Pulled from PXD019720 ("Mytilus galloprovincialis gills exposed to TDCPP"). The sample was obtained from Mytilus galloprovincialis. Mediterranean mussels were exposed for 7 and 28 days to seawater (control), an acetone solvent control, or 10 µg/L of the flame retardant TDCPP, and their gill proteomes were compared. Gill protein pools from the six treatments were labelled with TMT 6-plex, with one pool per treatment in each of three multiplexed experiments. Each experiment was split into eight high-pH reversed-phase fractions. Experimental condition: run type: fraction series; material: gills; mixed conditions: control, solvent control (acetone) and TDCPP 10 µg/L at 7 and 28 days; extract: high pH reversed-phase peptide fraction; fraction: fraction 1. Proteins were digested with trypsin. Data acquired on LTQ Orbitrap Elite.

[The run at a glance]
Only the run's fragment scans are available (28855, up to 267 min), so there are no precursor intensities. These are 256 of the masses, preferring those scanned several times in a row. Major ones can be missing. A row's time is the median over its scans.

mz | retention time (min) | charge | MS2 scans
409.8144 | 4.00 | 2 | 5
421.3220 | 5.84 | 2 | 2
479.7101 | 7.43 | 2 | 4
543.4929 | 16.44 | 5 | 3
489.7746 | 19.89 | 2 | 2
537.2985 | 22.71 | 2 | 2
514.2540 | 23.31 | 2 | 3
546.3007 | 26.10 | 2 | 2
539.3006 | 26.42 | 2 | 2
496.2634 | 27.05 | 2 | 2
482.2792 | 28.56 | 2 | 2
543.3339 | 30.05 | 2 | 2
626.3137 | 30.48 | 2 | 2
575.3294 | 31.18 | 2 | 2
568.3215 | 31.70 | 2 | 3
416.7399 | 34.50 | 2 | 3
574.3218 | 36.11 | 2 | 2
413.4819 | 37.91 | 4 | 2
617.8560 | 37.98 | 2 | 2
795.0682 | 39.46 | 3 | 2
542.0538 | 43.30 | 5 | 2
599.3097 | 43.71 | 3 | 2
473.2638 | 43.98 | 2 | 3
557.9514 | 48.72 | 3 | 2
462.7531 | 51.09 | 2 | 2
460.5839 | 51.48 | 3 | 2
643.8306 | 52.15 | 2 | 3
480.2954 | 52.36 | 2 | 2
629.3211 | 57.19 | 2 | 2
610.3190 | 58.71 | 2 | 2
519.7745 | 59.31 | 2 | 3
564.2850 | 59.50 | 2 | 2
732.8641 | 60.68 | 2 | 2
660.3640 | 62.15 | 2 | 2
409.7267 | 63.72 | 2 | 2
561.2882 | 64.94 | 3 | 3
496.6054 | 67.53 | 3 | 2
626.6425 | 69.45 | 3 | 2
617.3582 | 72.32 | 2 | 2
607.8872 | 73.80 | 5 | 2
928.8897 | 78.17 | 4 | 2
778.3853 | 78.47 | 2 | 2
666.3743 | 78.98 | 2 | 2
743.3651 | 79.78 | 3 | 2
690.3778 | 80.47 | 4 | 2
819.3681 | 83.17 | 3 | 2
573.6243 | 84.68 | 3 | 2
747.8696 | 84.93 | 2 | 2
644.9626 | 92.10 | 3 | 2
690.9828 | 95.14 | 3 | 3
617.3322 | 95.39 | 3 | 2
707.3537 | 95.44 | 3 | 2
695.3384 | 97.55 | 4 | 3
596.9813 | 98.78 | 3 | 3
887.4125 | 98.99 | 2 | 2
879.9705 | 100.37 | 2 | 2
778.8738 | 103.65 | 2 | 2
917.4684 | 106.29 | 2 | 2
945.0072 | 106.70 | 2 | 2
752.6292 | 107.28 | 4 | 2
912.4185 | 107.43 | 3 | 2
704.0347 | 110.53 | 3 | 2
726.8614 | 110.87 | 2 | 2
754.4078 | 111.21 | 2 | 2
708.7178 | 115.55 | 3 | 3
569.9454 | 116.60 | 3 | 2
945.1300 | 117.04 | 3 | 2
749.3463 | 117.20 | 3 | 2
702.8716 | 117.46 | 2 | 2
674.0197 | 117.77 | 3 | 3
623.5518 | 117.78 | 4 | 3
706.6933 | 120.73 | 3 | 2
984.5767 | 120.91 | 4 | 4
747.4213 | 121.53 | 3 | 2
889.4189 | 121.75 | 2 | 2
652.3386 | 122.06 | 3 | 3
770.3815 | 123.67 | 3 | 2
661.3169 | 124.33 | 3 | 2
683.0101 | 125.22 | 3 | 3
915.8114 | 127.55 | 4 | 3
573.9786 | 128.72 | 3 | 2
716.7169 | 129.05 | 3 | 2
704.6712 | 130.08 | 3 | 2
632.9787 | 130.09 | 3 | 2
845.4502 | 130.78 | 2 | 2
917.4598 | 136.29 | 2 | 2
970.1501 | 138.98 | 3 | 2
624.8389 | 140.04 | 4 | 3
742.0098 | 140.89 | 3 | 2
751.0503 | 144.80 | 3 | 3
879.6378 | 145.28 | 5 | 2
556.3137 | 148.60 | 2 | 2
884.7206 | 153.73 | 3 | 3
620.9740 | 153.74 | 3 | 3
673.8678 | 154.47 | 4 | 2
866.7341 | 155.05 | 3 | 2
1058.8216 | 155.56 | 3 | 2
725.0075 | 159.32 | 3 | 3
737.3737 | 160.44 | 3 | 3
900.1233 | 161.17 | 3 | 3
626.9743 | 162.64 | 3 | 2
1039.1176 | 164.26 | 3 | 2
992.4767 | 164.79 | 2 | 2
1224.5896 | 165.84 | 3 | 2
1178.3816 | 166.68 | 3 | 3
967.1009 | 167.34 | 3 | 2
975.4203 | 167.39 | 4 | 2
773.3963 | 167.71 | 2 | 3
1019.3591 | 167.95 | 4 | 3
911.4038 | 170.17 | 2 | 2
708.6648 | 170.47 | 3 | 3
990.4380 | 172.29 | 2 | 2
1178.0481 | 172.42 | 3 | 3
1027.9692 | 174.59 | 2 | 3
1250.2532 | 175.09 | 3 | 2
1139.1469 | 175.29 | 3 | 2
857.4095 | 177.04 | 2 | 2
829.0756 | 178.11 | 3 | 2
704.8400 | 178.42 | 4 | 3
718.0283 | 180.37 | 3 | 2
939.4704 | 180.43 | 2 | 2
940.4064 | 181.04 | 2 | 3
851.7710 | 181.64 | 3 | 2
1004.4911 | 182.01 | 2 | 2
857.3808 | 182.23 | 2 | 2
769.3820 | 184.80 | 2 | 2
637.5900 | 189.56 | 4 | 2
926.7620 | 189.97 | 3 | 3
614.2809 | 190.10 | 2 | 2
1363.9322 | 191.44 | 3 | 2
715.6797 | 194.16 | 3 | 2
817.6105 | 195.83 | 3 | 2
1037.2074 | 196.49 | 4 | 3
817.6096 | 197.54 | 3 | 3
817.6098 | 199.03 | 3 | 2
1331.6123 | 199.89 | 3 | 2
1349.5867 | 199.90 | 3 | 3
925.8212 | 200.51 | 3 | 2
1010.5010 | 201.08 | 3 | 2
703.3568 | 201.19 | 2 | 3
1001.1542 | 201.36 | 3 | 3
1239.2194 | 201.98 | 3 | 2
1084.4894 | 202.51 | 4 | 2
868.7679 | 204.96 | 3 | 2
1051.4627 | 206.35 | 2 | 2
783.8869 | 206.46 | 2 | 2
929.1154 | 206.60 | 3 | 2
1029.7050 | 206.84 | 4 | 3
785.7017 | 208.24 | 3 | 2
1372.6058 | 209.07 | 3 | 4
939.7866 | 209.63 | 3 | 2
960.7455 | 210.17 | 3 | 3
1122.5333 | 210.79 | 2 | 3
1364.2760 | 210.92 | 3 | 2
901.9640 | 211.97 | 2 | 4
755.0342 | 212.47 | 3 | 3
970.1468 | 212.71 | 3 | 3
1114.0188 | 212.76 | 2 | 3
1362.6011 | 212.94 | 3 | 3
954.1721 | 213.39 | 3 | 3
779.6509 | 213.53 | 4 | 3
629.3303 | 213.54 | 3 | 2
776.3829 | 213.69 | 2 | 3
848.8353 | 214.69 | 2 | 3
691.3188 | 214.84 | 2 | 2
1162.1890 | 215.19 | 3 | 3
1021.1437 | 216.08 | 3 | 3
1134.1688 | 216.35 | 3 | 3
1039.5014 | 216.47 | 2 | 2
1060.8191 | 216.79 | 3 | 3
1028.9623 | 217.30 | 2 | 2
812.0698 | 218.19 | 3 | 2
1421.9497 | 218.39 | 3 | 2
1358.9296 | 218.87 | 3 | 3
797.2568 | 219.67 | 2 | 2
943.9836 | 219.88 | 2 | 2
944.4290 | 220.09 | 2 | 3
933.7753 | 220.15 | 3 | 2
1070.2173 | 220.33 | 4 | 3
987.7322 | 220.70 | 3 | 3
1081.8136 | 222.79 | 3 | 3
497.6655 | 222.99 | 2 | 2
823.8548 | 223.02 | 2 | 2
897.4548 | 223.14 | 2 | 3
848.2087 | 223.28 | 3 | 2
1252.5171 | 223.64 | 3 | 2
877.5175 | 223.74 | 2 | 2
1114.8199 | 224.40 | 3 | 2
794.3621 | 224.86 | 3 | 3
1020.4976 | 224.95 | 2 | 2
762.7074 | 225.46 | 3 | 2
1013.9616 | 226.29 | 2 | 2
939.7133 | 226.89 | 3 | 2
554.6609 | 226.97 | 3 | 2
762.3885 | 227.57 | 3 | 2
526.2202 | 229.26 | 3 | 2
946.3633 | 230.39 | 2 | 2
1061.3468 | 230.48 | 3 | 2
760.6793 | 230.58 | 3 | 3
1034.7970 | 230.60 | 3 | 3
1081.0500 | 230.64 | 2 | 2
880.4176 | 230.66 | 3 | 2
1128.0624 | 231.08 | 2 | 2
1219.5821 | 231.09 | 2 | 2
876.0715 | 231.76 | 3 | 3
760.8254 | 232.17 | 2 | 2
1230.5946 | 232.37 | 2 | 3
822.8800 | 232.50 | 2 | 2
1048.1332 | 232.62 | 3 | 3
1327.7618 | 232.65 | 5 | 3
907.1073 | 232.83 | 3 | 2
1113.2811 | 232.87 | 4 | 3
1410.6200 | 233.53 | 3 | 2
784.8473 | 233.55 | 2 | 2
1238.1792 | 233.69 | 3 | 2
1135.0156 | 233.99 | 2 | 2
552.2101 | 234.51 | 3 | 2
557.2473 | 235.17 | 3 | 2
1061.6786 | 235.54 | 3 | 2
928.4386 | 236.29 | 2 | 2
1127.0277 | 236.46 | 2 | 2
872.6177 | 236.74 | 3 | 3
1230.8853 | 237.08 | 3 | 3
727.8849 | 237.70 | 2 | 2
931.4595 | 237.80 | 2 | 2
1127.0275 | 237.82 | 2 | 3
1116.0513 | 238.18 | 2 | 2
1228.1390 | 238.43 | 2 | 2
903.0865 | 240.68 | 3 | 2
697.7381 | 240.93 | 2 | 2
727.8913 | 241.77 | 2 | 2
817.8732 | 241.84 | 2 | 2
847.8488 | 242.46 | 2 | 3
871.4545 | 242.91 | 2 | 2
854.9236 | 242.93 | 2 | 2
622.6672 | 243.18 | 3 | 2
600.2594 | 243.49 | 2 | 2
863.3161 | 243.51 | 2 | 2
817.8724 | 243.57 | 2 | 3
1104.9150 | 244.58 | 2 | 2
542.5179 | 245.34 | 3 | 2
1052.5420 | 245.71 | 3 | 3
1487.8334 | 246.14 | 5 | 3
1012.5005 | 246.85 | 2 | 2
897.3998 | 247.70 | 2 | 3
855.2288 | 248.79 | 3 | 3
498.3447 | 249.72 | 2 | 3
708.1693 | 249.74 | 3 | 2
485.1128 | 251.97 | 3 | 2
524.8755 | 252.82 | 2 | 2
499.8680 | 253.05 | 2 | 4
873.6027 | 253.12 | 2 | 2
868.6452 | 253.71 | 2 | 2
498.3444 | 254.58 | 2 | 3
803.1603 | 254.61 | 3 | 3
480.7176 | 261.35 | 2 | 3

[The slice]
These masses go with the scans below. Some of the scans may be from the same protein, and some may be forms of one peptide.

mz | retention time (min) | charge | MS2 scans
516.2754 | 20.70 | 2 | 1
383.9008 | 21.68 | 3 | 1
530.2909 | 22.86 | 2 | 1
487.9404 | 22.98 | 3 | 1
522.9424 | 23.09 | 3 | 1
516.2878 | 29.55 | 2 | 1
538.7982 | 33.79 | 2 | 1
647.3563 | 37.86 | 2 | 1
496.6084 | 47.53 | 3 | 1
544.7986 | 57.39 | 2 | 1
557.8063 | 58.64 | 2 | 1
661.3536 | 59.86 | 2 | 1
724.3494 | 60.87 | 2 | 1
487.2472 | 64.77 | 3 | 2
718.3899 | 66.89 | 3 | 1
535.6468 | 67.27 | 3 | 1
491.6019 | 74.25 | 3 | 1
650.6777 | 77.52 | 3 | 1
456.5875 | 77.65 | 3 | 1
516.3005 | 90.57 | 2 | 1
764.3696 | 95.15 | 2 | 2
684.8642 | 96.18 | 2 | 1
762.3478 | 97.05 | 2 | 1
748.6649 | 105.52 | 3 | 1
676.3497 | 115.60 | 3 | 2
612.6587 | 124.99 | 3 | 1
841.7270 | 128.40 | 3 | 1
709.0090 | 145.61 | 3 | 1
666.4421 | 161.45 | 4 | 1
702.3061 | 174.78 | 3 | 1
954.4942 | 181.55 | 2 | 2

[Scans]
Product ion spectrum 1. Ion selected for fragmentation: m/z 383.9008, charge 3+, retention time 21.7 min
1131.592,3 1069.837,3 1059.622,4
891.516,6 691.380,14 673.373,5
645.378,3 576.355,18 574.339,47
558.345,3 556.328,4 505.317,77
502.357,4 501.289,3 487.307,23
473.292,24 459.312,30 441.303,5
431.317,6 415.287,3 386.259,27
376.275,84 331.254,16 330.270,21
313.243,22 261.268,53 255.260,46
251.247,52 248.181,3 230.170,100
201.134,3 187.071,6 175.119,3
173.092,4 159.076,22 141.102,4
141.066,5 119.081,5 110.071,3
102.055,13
Peak identities:
| m/z | ion |
|---|---|
| 376.28 | y1 +K[TMT6plex] |
| 505.32 | y2 +E |
| 576.36 | y3 +A |
| 386.26 | b2 +[TMT6plex]-VG |
| 473.29 | b3 +S |
| 574.34 | b4 +T |
| 645.38 | b5 +A |
| 487.31 | y2-H2O |
| 558.35 | y3-H2O |
| 556.33 | b4-H2O |
| 102.06 | Imm-E |
| 230.17 | cleaved tag |
Proposed sequence: [TMT6plex]-VGSTAEK[TMT6plex] - highly likely, 85%; alternatively other - less likely, 15%

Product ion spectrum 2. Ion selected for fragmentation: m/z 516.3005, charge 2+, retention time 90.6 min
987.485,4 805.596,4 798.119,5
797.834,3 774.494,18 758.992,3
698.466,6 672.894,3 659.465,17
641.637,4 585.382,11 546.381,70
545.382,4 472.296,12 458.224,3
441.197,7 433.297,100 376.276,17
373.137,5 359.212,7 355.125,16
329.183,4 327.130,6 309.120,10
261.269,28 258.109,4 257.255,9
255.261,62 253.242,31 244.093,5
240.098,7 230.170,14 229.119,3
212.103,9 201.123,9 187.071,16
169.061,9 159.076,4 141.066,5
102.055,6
Peak identities:
| m/z | ion |
|---|---|
| 376.28 | y1 +K[TMT6plex] |
| 433.30 | y2 +G |
| 546.38 | y3 +L |
| 659.47 | y4 +L |
| 774.49 | y5 +D |
| 187.07 | b2 +EG |
| 258.11 | b3 +A |
| 373.14 | b4 +D |
| 169.06 | b2-H2O |
| 240.10 | b3-H2O |
| 355.13 | b4-H2O |
| 102.06 | a1 |
| 159.08 | a2 |
| 201.12 | DL-CO internal |
| 229.12 | DL internal |
| 244.09 | GAD internal |
| 230.17 | cleaved tag |
Proposed sequence: EGADLLGK[TMT6plex] - almost certain, 99%

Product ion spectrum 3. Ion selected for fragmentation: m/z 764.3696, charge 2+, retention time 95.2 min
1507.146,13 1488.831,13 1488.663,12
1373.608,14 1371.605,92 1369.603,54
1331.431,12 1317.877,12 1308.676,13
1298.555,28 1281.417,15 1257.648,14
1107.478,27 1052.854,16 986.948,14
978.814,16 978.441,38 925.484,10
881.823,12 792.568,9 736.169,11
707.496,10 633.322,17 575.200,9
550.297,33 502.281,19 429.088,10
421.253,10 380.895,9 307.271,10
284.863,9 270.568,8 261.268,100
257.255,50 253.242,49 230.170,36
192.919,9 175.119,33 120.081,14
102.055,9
Peak identities:
| m/z | ion |
|---|---|
| 175.12 | y1 +R |
| 421.25 | y3 +VF |
| 550.30 | y4 +E |
| 502.28 | b3 +[TMT6plex]-SGQ |
| 633.32 | b4 +M |
| 978.44 | b7 +TED |
| 1107.48 | b8 +E |
| 102.06 | Imm-E |
| 120.08 | Imm-F |
| 230.17 | cleaved tag |
Proposed sequence: [TMT6plex]-SGQMTEDEVFR - almost certain, 99%

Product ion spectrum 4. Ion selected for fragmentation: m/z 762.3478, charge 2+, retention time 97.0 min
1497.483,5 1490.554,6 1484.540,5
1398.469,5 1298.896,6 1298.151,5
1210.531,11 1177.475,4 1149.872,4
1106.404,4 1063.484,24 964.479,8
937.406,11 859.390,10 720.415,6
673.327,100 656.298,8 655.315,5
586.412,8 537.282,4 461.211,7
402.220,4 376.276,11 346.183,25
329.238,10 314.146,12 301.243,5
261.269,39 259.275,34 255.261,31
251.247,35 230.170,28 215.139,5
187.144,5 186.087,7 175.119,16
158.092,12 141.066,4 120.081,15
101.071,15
Peak identities:
| m/z | ion |
|---|---|
| 175.12 | y1 +R |
| 346.18 | y3 +GN |
| 673.33 | y6 +PTE |
| 859.39 | y8 +AD |
| 1063.48 | y10 +GF |
| 186.09 | b2 +NA |
| 314.15 | b3 +Q |
| 461.21 | b4 +F |
| 655.32 | y6-H2O |
| 656.30 | y6-NH3 |
| 158.09 | a2 |
| 101.07 | Imm-Q |
| 120.08 | Imm-F |
Proposed sequence: NAQFGFADPTEGNR - almost certain, 99%

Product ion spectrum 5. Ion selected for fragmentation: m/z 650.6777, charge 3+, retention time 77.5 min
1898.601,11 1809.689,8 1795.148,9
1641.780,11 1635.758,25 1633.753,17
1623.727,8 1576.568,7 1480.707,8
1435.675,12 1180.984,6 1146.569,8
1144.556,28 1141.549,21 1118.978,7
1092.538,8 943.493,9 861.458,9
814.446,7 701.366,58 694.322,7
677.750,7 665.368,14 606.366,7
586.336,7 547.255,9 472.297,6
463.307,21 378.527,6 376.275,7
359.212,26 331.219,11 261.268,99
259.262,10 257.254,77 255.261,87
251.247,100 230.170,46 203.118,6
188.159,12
Peak identities:
| m/z | ion |
|---|---|
| 376.28 | y1 +K[TMT6plex] |
| 463.31 | y2 +S |
| 665.37 | y4 +SD |
| 359.21 | b1 +[TMT6plex]-E |
| 472.30 | b2 +I |
| 586.34 | b3 +N |
| 701.37 | b4 +D |
| 814.45 | b5 +I |
| 943.49 | b6 +E |
| 861.46 | y6-NH3 |
| 331.22 | a1 |
| 230.17 | cleaved tag |
Proposed sequence: [TMT6plex]-EINDIEEGRSDSK[TMT6plex] - almost certain, 99%

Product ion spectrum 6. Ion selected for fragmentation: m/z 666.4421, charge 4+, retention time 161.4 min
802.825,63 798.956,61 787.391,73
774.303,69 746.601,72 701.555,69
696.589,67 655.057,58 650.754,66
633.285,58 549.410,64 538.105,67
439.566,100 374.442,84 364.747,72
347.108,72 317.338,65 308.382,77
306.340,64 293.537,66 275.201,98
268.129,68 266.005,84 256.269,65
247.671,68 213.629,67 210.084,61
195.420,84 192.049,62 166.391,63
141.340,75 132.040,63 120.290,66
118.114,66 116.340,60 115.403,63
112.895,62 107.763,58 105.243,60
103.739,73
Peak identities: nothing assigned
Proposed sequence: none found

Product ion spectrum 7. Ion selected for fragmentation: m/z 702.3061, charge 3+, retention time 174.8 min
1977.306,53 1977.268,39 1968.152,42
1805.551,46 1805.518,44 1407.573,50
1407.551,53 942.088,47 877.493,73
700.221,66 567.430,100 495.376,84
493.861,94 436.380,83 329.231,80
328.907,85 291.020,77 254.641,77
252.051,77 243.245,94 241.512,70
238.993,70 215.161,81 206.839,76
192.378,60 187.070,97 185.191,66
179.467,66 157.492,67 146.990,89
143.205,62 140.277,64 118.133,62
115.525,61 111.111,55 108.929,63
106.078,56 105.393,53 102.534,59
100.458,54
Peak identities: nothing assigned
Proposed sequence: none found

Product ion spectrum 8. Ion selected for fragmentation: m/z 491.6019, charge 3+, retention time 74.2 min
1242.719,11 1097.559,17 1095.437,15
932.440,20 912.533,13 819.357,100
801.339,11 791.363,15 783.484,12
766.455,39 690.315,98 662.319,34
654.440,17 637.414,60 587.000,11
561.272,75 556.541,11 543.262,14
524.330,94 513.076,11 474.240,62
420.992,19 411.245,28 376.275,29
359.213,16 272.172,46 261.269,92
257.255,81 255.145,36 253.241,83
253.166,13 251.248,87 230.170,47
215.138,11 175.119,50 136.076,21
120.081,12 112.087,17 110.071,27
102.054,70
Peak identities:
| m/z | ion |
|---|---|
| 175.12 | y1 +R |
| 272.17 | y2 +P |
| 654.44 | y5 +LLR |
| 783.48 | y6 +E |
| 912.53 | y7 +E |
| 359.21 | b1 +[TMT6plex]-E |
| 474.24 | b2 +D |
| 561.27 | b3 +S |
| 690.32 | b4 +E |
| 819.36 | b5 +E |
| 932.44 | b6 +L |
| 255.15 | y2-NH3 |
| 411.25 | y3-NH3 |
| 524.33 | y4-NH3 |
| 637.41 | y5-NH3 |
| 766.46 | y6-NH3 |
| 1097.56 | y9-NH3 |
| 543.26 | b3-H2O |
| 801.34 | b5-H2O |
| 662.32 | a4 |
| 791.36 | a5 |
| 102.05 | Imm-E |
| 112.09 | Imm-R-NH3 |
| 230.17 | cleaved tag |
Proposed sequence: [TMT6plex]-EDSEELLRPR - almost certain, 99%

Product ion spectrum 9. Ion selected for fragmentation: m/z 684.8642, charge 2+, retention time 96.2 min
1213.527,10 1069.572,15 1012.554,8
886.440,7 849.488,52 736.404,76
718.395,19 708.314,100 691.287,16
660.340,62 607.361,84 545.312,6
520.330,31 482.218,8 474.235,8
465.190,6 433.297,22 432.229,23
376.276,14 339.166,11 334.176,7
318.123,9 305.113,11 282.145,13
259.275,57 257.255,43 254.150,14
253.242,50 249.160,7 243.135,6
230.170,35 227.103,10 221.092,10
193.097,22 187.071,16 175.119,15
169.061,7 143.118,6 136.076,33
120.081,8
Peak identities:
| m/z | ion |
|---|---|
| 376.28 | y1 +K[TMT6plex] |
| 433.30 | y2 +G |
| 520.33 | y3 +S |
| 607.36 | y4 +S |
| 736.40 | y5 +E |
| 849.49 | y6 +L |
| 1012.55 | y7 +Y |
| 1069.57 | y8 +G |
| 187.07 | b2 +EG |
| 718.40 | y5-H2O |
| 169.06 | b2-H2O |
| 282.15 | b3-H2O |
| 339.17 | b4-H2O |
| 193.10 | GY-CO internal |
| 221.09 | GY internal |
| 243.14 | LE internal |
| 334.18 | IGY internal |
| 136.08 | Imm-Y |
| 230.17 | cleaved tag |
Proposed sequence: EGIGYLESSGK[TMT6plex] - almost certain, 99%

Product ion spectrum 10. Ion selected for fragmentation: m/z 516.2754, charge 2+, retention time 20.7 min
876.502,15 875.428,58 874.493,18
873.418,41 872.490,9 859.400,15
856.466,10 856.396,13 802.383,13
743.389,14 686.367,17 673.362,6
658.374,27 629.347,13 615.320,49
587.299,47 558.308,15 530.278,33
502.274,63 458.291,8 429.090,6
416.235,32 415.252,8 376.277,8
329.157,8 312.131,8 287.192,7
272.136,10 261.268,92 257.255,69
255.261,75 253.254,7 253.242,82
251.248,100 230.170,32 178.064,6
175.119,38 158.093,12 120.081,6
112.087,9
Peak identities:
| m/z | ion |
|---|---|
| 175.12 | y1 +R |
| 502.27 | y5 |
| 287.19 | b1 +[TMT6plex]-G |
| 415.25 | b2 +Q |
| 530.28 | b3 +N[Deamidated] |
| 587.30 | b4 +G |
| 686.37 | b5 +V |
| 743.39 | b6 +G |
| 158.09 | y1-NH3 |
| 272.14 | y2-NH3 |
| 329.16 | y3-NH3 |
| 658.37 | a5 |
| 112.09 | Imm-R-NH3 |
| 230.17 | cleaved tag |
Proposed sequence: [TMT6plex]-GQN[Deamidated]GVGNR - almost certain, 98%

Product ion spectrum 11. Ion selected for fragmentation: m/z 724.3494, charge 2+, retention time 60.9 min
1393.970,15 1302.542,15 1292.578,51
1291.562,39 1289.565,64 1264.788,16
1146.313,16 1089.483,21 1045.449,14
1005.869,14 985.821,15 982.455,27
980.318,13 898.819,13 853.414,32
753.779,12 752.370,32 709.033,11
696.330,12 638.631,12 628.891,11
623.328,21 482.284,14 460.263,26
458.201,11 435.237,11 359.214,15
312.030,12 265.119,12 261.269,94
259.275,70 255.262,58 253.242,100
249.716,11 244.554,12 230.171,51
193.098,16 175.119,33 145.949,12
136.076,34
Peak identities:
| m/z | ion |
|---|---|
| 175.12 | y1 +R |
| 696.33 | y5 |
| 1089.48 | y8 +TYE |
| 359.21 | b1 +[TMT6plex]-E |
| 460.26 | b2 +T |
| 623.33 | b3 +Y |
| 752.37 | b4 +E |
| 853.41 | b5 +T |
| 982.46 | b6 +E |
| 136.08 | Imm-Y |
| 230.17 | cleaved tag |
Proposed sequence: [TMT6plex]-ETYETEQYR - highly likely, 90%

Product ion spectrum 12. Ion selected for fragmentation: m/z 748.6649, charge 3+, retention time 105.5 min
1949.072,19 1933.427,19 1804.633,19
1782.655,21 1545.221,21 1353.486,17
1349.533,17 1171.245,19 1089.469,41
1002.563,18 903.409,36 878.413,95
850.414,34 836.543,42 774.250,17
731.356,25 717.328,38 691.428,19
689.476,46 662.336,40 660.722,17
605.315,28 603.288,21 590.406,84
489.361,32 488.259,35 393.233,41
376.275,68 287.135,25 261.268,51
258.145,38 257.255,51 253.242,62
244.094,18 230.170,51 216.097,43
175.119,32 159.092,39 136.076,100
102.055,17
Peak identities:
| m/z | ion |
|---|---|
| 175.12 | y1 +R |
| 488.26 | y4 +QGQ |
| 603.29 | y5 +D |
| 717.33 | y6 +N |
| 903.41 | y7 +W |
| 1089.47 | y9 +GE |
| 393.23 | b1 +[TMT6plex]-Y |
| 605.32 | b3 +PD |
| 662.34 | b4 +G |
| 878.41 | b6 +SE |
| 731.36 | b5-H2O |
| 850.41 | a6 |
| 216.10 | DQ-CO internal |
| 244.09 | DQ internal |
| 102.06 | Imm-E |
| 136.08 | Imm-Y |
| 159.09 | Imm-W |
| 230.17 | cleaved tag |
Proposed sequence: [TMT6plex]-YPDGSEYNGEWNDQGQR - almost certain, 99%

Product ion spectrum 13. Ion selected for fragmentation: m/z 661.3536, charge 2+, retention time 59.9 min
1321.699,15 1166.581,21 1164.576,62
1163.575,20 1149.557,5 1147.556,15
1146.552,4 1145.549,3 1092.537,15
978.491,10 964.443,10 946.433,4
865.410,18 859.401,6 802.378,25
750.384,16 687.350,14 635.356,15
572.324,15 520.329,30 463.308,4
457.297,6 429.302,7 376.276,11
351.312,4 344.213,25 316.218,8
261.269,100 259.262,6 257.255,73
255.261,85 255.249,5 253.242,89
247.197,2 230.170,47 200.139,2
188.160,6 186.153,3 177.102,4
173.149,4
Peak identities:
| m/z | ion |
|---|---|
| 376.28 | y1 +K[TMT6plex] |
| 463.31 | y2 +S |
| 520.33 | y3 +G |
| 635.36 | y4 +D |
| 750.38 | y5 +D |
| 865.41 | y6 +D |
| 978.49 | y7 +I |
| 344.21 | b1 +[TMT6plex]-N |
| 457.30 | b2 +I |
| 572.32 | b3 +D |
| 687.35 | b4 +D |
| 802.38 | b5 +D |
| 859.40 | b6 +G |
| 946.43 | b7 +S |
| 316.22 | a1 |
| 429.30 | a2 |
| 1321.70 | precursor |
| 230.17 | cleaved tag |
Proposed sequence: [TMT6plex]-NIDDDGSK[TMT6plex] - almost certain, 99%

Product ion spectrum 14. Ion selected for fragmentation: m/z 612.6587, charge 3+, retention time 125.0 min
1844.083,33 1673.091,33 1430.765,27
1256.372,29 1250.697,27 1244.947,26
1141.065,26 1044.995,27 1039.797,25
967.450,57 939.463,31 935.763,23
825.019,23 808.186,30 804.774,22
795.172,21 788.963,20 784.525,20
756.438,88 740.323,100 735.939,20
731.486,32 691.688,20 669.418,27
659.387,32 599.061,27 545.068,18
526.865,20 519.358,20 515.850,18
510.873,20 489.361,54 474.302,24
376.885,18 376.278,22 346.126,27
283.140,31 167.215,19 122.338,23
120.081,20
Peak identities:
| m/z | ion |
|---|---|
| 474.30 | y4 |
| 659.39 | y6 +NA |
| 756.44 | y7 +P |
| 740.32 | b6 |
| 967.45 | b8 +LN |
| 283.14 | PNA internal |
Proposed sequence: [Acetyl]-AERPEDLNLPNAVVTR - highly likely, 90%

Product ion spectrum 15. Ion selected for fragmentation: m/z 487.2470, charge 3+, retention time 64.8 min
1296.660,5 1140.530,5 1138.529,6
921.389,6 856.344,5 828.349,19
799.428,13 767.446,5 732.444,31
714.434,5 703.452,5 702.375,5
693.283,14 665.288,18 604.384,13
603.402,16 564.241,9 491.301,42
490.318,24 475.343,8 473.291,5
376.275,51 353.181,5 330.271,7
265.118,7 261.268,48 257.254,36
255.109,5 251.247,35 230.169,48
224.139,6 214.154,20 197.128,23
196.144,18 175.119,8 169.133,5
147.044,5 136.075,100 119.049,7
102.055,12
Peak identities:
| m/z | ion |
|---|---|
| 376.28 | y1 +K[TMT6plex] |
| 491.30 | y2 +D |
| 604.38 | y3 +L |
| 767.45 | y4 +Y |
| 1296.66 | y8 |
| 564.24 | b4 |
| 693.28 | b5 +E |
| 856.34 | b6 +Y |
| 473.29 | y2-H2O |
| 265.12 | a2 |
| 665.29 | a5 |
| 828.35 | a6 |
| 102.06 | Imm-E |
| 136.08 | Imm-Y |
| 230.17 | cleaved tag |
Proposed sequence: YEDREYLDK[TMT6plex] - almost certain, 99%

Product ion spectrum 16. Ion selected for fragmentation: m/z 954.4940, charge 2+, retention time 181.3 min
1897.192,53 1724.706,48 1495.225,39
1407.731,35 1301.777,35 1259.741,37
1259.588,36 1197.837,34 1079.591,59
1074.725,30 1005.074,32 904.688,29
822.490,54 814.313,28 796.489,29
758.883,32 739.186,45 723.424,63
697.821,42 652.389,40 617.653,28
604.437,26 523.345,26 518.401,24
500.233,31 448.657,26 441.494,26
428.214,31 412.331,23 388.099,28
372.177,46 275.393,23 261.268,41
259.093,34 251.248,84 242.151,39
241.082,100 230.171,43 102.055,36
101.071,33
Peak identities:
| m/z | ion |
|---|---|
| 523.35 | y2 +FK[TMT6plex] |
| 652.39 | y3 +E |
| 723.42 | y4 +A |
| 822.49 | y5 +V |
| 1079.59 | y7 +EQ |
| 259.09 | b2 +[Acetyl]-SE |
| 372.18 | b3 +L |
| 500.23 | b4 +Q |
| 241.08 | b2-H2O |
| 102.06 | a1 |
| 428.21 | EQVA internal |
| 101.07 | Imm-Q |
| 230.17 | cleaved tag |
Proposed sequence: [Acetyl]-SELQLSEEQVAEFK[TMT6plex] - almost certain, 99%

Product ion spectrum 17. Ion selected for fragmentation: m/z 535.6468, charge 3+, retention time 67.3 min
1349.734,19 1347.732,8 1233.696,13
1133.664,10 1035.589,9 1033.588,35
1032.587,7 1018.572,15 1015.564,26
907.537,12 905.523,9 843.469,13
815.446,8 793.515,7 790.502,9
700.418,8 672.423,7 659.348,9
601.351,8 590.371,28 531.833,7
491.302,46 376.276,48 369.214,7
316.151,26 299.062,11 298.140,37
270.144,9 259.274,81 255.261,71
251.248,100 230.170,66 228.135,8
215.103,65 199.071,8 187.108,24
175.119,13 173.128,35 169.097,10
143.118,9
Peak identities:
| m/z | ion |
|---|---|
| 376.28 | y1 +K[TMT6plex] |
| 491.30 | y2 +D |
| 590.37 | y3 +V |
| 531.83 | y5++ +DK[TMT6plex] |
| 215.10 | b2 +VD |
| 316.15 | b3 +T |
| 1015.56 | b7 |
| 298.14 | b3-H2O |
| 187.11 | a2 |
| 601.35 | QDK[TMT6plex] internal |
| 700.42 | VQDK[TMT6plex] internal |
| 230.17 | cleaved tag |
Proposed sequence: VDTVQDK[TMT6plex]VDK[TMT6plex] - almost certain, 99%

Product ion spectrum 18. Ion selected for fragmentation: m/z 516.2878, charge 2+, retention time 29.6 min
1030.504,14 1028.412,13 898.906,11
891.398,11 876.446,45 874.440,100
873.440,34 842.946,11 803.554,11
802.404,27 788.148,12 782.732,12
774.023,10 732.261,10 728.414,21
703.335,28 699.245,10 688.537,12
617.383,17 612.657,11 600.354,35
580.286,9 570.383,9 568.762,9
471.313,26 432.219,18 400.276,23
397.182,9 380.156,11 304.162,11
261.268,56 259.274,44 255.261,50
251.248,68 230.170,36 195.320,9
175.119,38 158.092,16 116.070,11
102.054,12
Peak identities:
| m/z | ion |
|---|---|
| 175.12 | y1 +R |
| 304.16 | y2 +E |
| 432.22 | y3 +Q |
| 703.34 | y6 +AAE |
| 400.28 | b2 +[TMT6plex]-VA |
| 471.31 | b3 +A |
| 600.35 | b4 +E |
| 728.41 | b5 +Q |
| 158.09 | y1-NH3 |
| 102.05 | Imm-E |
| 230.17 | cleaved tag |
Proposed sequence: [TMT6plex]-VAAEQER - almost certain, 99%

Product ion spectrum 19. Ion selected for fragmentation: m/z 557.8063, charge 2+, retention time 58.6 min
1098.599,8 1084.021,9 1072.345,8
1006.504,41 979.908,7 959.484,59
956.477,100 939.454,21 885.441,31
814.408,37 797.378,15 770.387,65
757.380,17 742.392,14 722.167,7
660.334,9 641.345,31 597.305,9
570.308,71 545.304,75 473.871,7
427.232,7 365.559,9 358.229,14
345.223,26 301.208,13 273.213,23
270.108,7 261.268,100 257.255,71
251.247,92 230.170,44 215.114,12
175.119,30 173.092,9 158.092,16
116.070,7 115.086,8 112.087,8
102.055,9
Peak identities:
| m/z | ion |
|---|---|
| 175.12 | y1 +R |
| 345.22 | y3 +LG |
| 545.30 | y5 +AE |
| 660.33 | y6 +D |
| 757.38 | y7 +P |
| 814.41 | y8 +G |
| 301.21 | b1 +[TMT6plex]-A |
| 358.23 | b2 +G |
| 570.31 | b4 +PD |
| 641.35 | b5 +A |
| 770.39 | b6 +E |
| 158.09 | y1-NH3 |
| 215.11 | y2-NH3 |
| 797.38 | y8-NH3 |
| 273.21 | a1 |
| 742.39 | a6 |
| 270.11 | GPD internal |
| 102.06 | Imm-E |
| 112.09 | Imm-R-NH3 |
| 230.17 | cleaved tag |
Proposed sequence: [TMT6plex]-AGPDAELGR - almost certain, 99%

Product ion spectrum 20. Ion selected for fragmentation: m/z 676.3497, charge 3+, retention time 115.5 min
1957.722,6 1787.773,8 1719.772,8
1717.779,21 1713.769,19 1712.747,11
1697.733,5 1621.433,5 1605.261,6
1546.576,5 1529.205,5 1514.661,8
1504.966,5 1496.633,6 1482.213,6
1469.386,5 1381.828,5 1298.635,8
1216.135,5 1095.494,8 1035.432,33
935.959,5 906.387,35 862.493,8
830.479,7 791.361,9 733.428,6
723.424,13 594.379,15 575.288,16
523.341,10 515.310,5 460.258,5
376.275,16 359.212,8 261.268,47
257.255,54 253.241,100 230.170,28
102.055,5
Peak identities:
| m/z | ion |
|---|---|
| 376.28 | y1 +K[TMT6plex] |
| 523.34 | y2 +F |
| 594.38 | y3 +A |
| 723.42 | y4 +E |
| 359.21 | b1 +[TMT6plex]-E |
| 460.26 | b2 +T |
| 575.29 | b3 +D |
| 791.36 | b5 +SE |
| 906.39 | b6 +D |
| 1035.43 | b7 +E |
| 862.49 | y5-NH3 |
| 102.06 | Imm-E |
| 230.17 | cleaved tag |
Proposed sequence: [TMT6plex]-ETDSEDELREAFK[TMT6plex] - almost certain, 99%

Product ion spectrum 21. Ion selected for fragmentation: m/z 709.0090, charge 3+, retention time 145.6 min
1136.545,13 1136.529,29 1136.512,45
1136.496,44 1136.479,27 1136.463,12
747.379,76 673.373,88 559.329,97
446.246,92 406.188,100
Peak identities:
| m/z | ion |
|---|---|
| 406.19 | y3 +AC[Carbamidomethyl]R |
| 747.38 | y6 +LLD |
| 446.25 | b2 +[TMT6plex]-DT |
| 559.33 | b3 +I |
| 673.37 | b4 +N |
| 1136.51 | b8 |
Proposed sequence: [TMT6plex]-DTINTSC[Carbamidomethyl]DIELLDAC[Carbamidomethyl]R - highly likely, 90%

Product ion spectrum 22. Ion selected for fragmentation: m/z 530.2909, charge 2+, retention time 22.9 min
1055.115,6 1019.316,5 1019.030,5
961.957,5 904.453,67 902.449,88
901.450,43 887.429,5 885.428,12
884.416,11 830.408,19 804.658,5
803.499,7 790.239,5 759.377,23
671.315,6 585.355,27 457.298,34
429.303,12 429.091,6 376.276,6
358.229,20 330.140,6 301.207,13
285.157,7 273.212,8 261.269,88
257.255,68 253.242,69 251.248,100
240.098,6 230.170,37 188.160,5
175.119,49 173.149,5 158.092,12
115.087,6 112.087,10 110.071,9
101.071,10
Peak identities:
| m/z | ion |
|---|---|
| 175.12 | y1 +R |
| 759.38 | y7 |
| 301.21 | b1 +[TMT6plex]-A |
| 358.23 | b2 +G |
| 457.30 | b3 +V |
| 585.36 | b4 +Q |
| 158.09 | y1-NH3 |
| 330.14 | y3-NH3 |
| 273.21 | a1 |
| 429.30 | a3 |
| 285.16 | GVQ internal |
| 101.07 | Imm-Q |
| 112.09 | Imm-R-NH3 |
| 230.17 | cleaved tag |
Proposed sequence: [TMT6plex]-AGVQQGDR - more likely than not, 70%; alternatively other - less likely, 30%

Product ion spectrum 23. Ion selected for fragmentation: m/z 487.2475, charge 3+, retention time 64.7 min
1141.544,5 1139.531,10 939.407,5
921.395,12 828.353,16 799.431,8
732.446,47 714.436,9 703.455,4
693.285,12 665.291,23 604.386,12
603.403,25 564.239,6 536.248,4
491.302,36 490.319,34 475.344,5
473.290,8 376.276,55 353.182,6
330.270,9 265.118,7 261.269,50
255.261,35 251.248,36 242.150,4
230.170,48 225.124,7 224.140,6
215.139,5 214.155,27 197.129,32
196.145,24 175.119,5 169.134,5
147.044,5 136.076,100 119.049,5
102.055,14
Same precursor as scan 15 and at about the same time. The peaks in common include that scan's b4, b5, y1, y2 and y3.
Peak identities:
| m/z | ion |
|---|---|
| 376.28 | y1 +K[TMT6plex] |
| 491.30 | y2 +D |
| 604.39 | y3 +L |
| 564.24 | b4 |
| 693.29 | b5 +E |
| 473.29 | y2-H2O |
| 265.12 | a2 |
| 536.25 | a4 |
| 665.29 | a5 |
| 102.06 | Imm-E |
| 136.08 | Imm-Y |
| 230.17 | cleaved tag |
Proposed sequence: YEDREYLDK[TMT6plex] - almost certain, 99%

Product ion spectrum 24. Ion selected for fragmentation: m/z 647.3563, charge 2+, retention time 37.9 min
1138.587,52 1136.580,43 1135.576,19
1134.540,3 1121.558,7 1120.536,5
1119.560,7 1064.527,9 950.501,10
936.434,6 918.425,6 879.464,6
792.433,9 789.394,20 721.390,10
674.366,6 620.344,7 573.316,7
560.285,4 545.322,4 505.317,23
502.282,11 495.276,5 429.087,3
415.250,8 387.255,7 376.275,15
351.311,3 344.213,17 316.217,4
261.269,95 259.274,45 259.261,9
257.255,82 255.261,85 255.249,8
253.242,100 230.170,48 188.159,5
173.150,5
Peak identities:
| m/z | ion |
|---|---|
| 376.28 | y1 +K[TMT6plex] |
| 505.32 | y2 +E |
| 620.34 | y3 +D |
| 721.39 | y4 +T |
| 792.43 | y5 +A |
| 879.46 | y6 +S |
| 950.50 | y7 +A |
| 344.21 | b1 +[TMT6plex]-N |
| 415.25 | b2 +A |
| 502.28 | b3 +S |
| 573.32 | b4 +A |
| 674.37 | b5 +T |
| 789.39 | b6 +D |
| 316.22 | a1 |
| 387.26 | a2 |
| 545.32 | a4 |
| 230.17 | cleaved tag |
Proposed sequence: [TMT6plex]-NASATDEK[TMT6plex] - almost certain, 99%

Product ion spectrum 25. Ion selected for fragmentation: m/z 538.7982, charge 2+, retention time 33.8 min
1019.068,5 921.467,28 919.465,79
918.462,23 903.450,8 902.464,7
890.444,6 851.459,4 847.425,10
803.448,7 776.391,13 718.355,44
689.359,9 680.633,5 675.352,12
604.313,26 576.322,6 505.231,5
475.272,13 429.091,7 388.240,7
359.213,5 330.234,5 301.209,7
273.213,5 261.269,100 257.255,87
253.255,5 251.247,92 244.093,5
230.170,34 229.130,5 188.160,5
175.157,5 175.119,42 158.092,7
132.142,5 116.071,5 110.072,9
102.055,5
Peak identities:
| m/z | ion |
|---|---|
| 175.12 | y1 +R |
| 689.36 | y6 |
| 776.39 | y7 +S |
| 301.21 | b1 +[TMT6plex]-A |
| 388.24 | b2 +S |
| 475.27 | b3 +S |
| 604.31 | b4 +E |
| 718.36 | b5 +N |
| 158.09 | y1-NH3 |
| 229.13 | y2-NH3 |
| 273.21 | a1 |
| 576.32 | a4 |
| 102.06 | Imm-E |
| 230.17 | cleaved tag |
Proposed sequence: [TMT6plex]-ASSENIAR - almost certain, 99%

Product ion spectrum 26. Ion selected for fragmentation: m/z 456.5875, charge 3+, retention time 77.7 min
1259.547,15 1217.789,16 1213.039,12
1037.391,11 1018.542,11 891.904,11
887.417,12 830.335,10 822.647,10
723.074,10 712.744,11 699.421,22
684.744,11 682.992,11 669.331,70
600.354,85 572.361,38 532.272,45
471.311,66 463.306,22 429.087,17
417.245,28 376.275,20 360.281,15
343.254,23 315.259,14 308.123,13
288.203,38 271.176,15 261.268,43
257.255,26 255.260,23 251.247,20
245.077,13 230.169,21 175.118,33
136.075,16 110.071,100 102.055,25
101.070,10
Peak identities:
| m/z | ion |
|---|---|
| 175.12 | y1 +R |
| 288.20 | y2 +L |
| 417.25 | y3 +E |
| 532.27 | y4 +D |
| 669.33 | y5 +H |
| 343.25 | b1 +[TMT6plex]-L |
| 471.31 | b2 +Q |
| 600.35 | b3 +E |
| 699.42 | b4 +V |
| 271.18 | y2-NH3 |
| 315.26 | a1 |
| 572.36 | a3 |
| 245.08 | DE internal |
| 101.07 | Imm-Q |
| 102.06 | Imm-E |
| 110.07 | Imm-H |
| 230.17 | cleaved tag |
Proposed sequence: [TMT6plex]-LQEVHDELR - almost certain, 99%

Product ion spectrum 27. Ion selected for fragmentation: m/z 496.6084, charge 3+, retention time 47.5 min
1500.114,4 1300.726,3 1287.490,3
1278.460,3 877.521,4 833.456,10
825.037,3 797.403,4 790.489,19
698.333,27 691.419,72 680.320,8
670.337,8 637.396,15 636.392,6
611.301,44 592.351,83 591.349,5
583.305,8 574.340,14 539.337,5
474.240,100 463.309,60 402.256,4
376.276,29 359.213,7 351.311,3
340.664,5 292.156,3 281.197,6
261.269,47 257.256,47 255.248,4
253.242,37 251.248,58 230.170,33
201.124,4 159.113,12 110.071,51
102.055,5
Peak identities:
| m/z | ion |
|---|---|
| 376.28 | y1 +K[TMT6plex] |
| 463.31 | y2 +S |
| 592.35 | y3 +E |
| 691.42 | y4 +V |
| 790.49 | y5 +V |
| 877.52 | y6 +S |
| 359.21 | b1 +[TMT6plex]-E |
| 474.24 | b2 +D |
| 611.30 | b3 +H |
| 698.33 | b4 +S |
| 797.40 | b5 +V |
| 574.34 | y3-H2O |
| 680.32 | b4-H2O |
| 340.66 | b4-H2O++ |
| 583.31 | a3 |
| 670.34 | a4 |
| 102.06 | Imm-E |
| 110.07 | Imm-H |
| 230.17 | cleaved tag |
Proposed sequence: [TMT6plex]-EDHSVVESK[TMT6plex] - almost certain, 99%

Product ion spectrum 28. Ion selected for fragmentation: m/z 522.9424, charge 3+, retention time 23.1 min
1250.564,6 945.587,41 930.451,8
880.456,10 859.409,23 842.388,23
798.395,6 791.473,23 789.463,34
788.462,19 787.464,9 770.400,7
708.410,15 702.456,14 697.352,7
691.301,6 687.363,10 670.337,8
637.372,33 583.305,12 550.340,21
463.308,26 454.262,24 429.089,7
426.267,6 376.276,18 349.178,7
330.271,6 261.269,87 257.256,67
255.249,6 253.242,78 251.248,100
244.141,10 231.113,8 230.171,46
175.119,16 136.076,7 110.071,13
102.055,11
Peak identities:
| m/z | ion |
|---|---|
| 376.28 | y1 +K[TMT6plex] |
| 463.31 | y2 +S |
| 550.34 | y3 +S |
| 637.37 | y4 +S |
| 708.41 | y5 +A |
| 880.46 | y7 +GD |
| 687.36 | b4 |
| 859.41 | b6 +GD |
| 930.45 | b7 +A |
| 426.27 | b2-NH3 |
| 670.34 | b4-NH3 |
| 842.39 | b6-NH3 |
| 102.06 | Imm-E |
| 230.17 | cleaved tag |
Proposed sequence: [TMT6plex]-RGEDGDASSSK[TMT6plex] - almost certain, 99%

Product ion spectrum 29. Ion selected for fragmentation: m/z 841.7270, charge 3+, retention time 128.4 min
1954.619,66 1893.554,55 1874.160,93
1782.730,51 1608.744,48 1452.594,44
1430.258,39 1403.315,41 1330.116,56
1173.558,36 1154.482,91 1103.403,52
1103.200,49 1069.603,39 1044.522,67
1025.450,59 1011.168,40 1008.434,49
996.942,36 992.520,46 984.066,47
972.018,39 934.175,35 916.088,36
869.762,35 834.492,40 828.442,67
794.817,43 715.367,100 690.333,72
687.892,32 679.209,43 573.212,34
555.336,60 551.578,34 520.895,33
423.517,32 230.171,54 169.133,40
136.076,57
Peak identities:
| m/z | ion |
|---|---|
| 690.33 | y5 |
| 1025.45 | y8 +GYD |
| 1154.48 | y9 +E |
| 555.34 | b3 +[TMT6plex]-LPD |
| 715.37 | b4 +C[Carbamidomethyl] |
| 828.44 | b5 +I |
| 1044.52 | b7 +TD |
| 1173.56 | b8 +E |
| 1008.43 | y8-NH3 |
| 136.08 | Imm-Y |
| 230.17 | cleaved tag |
Proposed sequence: [TMT6plex]-LPDC[Carbamidomethyl]ITDEPVEGYDYQHSR - highly likely, 90%

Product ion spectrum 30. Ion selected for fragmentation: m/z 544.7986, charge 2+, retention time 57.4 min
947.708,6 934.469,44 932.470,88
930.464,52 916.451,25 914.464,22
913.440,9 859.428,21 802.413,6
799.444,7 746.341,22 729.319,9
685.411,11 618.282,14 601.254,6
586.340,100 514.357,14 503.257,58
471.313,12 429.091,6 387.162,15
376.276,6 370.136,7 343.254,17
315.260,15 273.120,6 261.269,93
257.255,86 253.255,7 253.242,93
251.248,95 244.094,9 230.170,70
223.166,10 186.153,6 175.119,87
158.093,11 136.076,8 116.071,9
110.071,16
Peak identities:
| m/z | ion |
|---|---|
| 175.12 | y1 +R |
| 503.26 | y4 +VND |
| 618.28 | y5 +D |
| 746.34 | y6 +Q |
| 343.25 | b1 +[TMT6plex]-L |
| 471.31 | b2 +Q |
| 586.34 | b3 +D |
| 685.41 | b4 +V |
| 799.44 | b5 +N |
| 158.09 | y1-NH3 |
| 273.12 | y2-NH3 |
| 387.16 | y3-NH3 |
| 601.25 | y5-NH3 |
| 729.32 | y6-NH3 |
| 315.26 | a1 |
| 230.17 | cleaved tag |
Proposed sequence: [TMT6plex]-LQDVNDR - almost certain, 99%

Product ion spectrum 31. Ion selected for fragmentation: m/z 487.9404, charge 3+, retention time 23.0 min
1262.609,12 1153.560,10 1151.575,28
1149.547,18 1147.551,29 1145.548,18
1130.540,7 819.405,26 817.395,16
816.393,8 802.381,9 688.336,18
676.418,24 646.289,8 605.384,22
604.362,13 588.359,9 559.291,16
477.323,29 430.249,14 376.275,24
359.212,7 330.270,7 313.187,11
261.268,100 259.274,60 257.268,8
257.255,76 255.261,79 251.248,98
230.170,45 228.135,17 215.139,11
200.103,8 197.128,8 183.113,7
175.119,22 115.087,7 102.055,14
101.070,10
Peak identities:
| m/z | ion |
|---|---|
| 175.12 | y1 +R |
| 359.21 | b1 +[TMT6plex]-E |
| 430.25 | b2 +A |
| 559.29 | b3 +E |
| 688.34 | b4 +E |
| 802.38 | b5 +N |
| 101.07 | Imm-Q |
| 102.06 | Imm-E |
| 230.17 | cleaved tag |
Proposed sequence: [TMT6plex]-EAEENK[TMT6plex]QR - highly likely, 90%

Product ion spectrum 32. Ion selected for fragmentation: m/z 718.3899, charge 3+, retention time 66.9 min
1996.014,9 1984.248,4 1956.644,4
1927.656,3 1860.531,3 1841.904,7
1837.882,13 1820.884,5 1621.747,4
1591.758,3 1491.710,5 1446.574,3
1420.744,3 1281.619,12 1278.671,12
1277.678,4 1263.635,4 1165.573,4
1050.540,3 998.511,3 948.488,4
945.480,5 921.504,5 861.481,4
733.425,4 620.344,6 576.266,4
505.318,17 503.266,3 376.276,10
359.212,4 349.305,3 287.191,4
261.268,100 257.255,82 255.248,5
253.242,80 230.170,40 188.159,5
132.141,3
Peak identities:
| m/z | ion |
|---|---|
| 376.28 | y1 +K[TMT6plex] |
| 505.32 | y2 +E |
| 620.34 | y3 +D |
| 733.43 | y4 +I |
| 921.50 | y6 +ST |
| 1050.54 | y7 +E |
| 1165.57 | y8 +D |
| 287.19 | b1 +[TMT6plex]-G |
| 503.27 | b3 +SE |
| 1420.74 | b9 |
| 230.17 | cleaved tag |
Proposed sequence: [TMT6plex]-GSEK[TMT6plex]QDESTIDEK[TMT6plex] - highly likely, 90%

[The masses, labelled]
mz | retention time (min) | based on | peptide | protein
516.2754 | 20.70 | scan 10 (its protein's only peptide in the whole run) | [TMT6plex]-GQN[Deamidated]GVGNR | Tetratricopeptide repeat protein 29 (A0A8B6CZ75) (rests on one peptide)
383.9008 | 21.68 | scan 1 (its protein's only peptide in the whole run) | [TMT6plex]-VGSTAEK[TMT6plex] | Mab-21-like HhH/H2TH-like domain-containing protein (A0A8B6CD62) (rests on one peptide)
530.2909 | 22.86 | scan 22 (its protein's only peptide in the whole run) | [TMT6plex]-AGVQQGDR (uncertain) | Rho guanine nucleotide exchange factor 11 (A0A8B6DSP0), if the peptide is right (rests on one peptide)
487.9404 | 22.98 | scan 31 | [TMT6plex]-EAEENK[TMT6plex]QR | Myosin VI (A0A8B6H0Z6)
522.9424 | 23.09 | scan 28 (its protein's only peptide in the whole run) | [TMT6plex]-RGEDGDASSSK[TMT6plex] | E3 ubiquitin-protein ligase MYCBP2 (A0A8B6BHA4) (rests on one peptide)
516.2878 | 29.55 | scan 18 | [TMT6plex]-VAAEQER | Myosin VI (A0A8B6H0Z6)
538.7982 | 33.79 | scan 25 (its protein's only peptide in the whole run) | [TMT6plex]-ASSENIAR | Uncharacterized protein (A0A8B6GPQ5) (rests on one peptide)
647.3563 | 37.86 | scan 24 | [TMT6plex]-NASATDEK[TMT6plex] | Malic enzyme (A0A8B6E034)
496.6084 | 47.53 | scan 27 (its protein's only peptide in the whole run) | [TMT6plex]-EDHSVVESK[TMT6plex] | Peptidase S9 prolyl oligopeptidase catalytic domain-containing protein (A0A8B6CXK1) (rests on one peptide)
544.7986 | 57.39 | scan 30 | [TMT6plex]-LQDVNDR | Golgi SNAP receptor complex member 1 (A0A8B6EK43)
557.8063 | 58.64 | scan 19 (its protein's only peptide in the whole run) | [TMT6plex]-AGPDAELGR | 3'(2'),5'-bisphosphate nucleotidase 1 (A0A8B6HIA5) (rests on one peptide)
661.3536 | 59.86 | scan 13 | [TMT6plex]-NIDDDGSK[TMT6plex] | EF-hand domain-containing protein (A0A8B6ELY9)
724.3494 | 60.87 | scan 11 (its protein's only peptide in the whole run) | [TMT6plex]-ETYETEQYR | Caspase family p20 domain-containing protein (A0A8B6GPT5) (rests on one peptide)
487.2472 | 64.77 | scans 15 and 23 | YEDREYLDK[TMT6plex] | Uncharacterized protein (A0A8B6FCV1)
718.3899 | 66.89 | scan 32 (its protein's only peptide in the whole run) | [TMT6plex]-GSEK[TMT6plex]QDESTIDEK[TMT6plex] | serine--tRNA ligase (A0A8B6DXE5) (rests on one peptide)
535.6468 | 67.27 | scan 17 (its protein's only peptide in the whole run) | VDTVQDK[TMT6plex]VDK[TMT6plex] | Radial spoke head protein 4A (A0A8B6FT60) (rests on one peptide)
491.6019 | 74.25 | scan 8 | [TMT6plex]-EDSEELLRPR | Tyrosine-protein kinase (A0A8B6C3T8)
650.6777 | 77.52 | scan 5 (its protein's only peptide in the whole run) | [TMT6plex]-EINDIEEGRSDSK[TMT6plex] | Glycine cleavage system P protein (A0A8B6EPE6) (rests on one peptide)
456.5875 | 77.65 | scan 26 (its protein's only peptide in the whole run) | [TMT6plex]-LQEVHDELR | ATP-binding cassette, subfamily F, member 1 (A0A8B6DG79) (rests on one peptide)
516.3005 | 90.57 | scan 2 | EGADLLGK[TMT6plex] | Uncharacterized protein (A0A8B6C5U0)
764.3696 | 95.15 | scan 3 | [TMT6plex]-SGQMTEDEVFR | EF-hand domain-containing protein (A0A8B6ELY9)
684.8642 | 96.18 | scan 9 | EGIGYLESSGK[TMT6plex] | Uncharacterized protein (A0A8B6C5U0)
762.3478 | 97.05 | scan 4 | NAQFGFADPTEGNR | G8 domain-containing protein (A0A8B6BGH7)
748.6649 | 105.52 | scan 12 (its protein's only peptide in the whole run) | [TMT6plex]-YPDGSEYNGEWNDQGQR | MORN repeat-containing protein 4 (A0A8B6GRF6) (rests on one peptide)
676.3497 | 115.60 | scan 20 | [TMT6plex]-ETDSEDELREAFK[TMT6plex] | a variant or close relative of Sulfhydryl light chain (A0A8B6FVU8)
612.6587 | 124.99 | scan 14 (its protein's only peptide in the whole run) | [Acetyl]-AERPEDLNLPNAVVTR | DNA polymerase epsilon subunit 3 (A0A8B6CC49) (rests on one peptide)
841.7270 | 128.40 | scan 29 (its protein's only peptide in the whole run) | [TMT6plex]-LPDC[Carbamidomethyl]ITDEPVEGYDYQHSR | Nuclear pore complex protein Nup98-Nup96 (A0A8B6DUI3) (rests on one peptide)
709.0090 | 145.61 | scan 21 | [TMT6plex]-DTINTSC[Carbamidomethyl]DIELLDAC[Carbamidomethyl]R | Myosin VI (A0A8B6H0Z6)
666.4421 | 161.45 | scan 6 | unknown | -
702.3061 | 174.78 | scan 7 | unknown | -
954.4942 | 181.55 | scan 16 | [Acetyl]-SELQLSEEQVAEFK[TMT6plex] | a variant or close relative of Sulfhydryl light chain (A0A8B6FVU8)

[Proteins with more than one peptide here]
- Scans 2 and 9: 2 peptides of Uncharacterized protein (MGAL_10B086790, A0A8B6C5U0). These scans cover residues 20-30 and 116-123 of its 209 residues.
- Scans 3 and 13: 2 peptides of EF-hand domain-containing protein (MGAL_10B017415, A0A8B6ELY9). These scans cover residues 4-11 and 104-114 of its 161 residues.
- Scans 16 and 20: 2 peptides of Sulfhydryl light chain (MGAL_10B062531, A0A8B6FVU8) or of its close relatives.
- Scans 18, 21 and 31: 3 peptides of Myosin VI (MGAL_10B023042, A0A8B6H0Z6). These scans cover residues 931-937, 1004-1011 and 1074-1089 of its 1258 residues.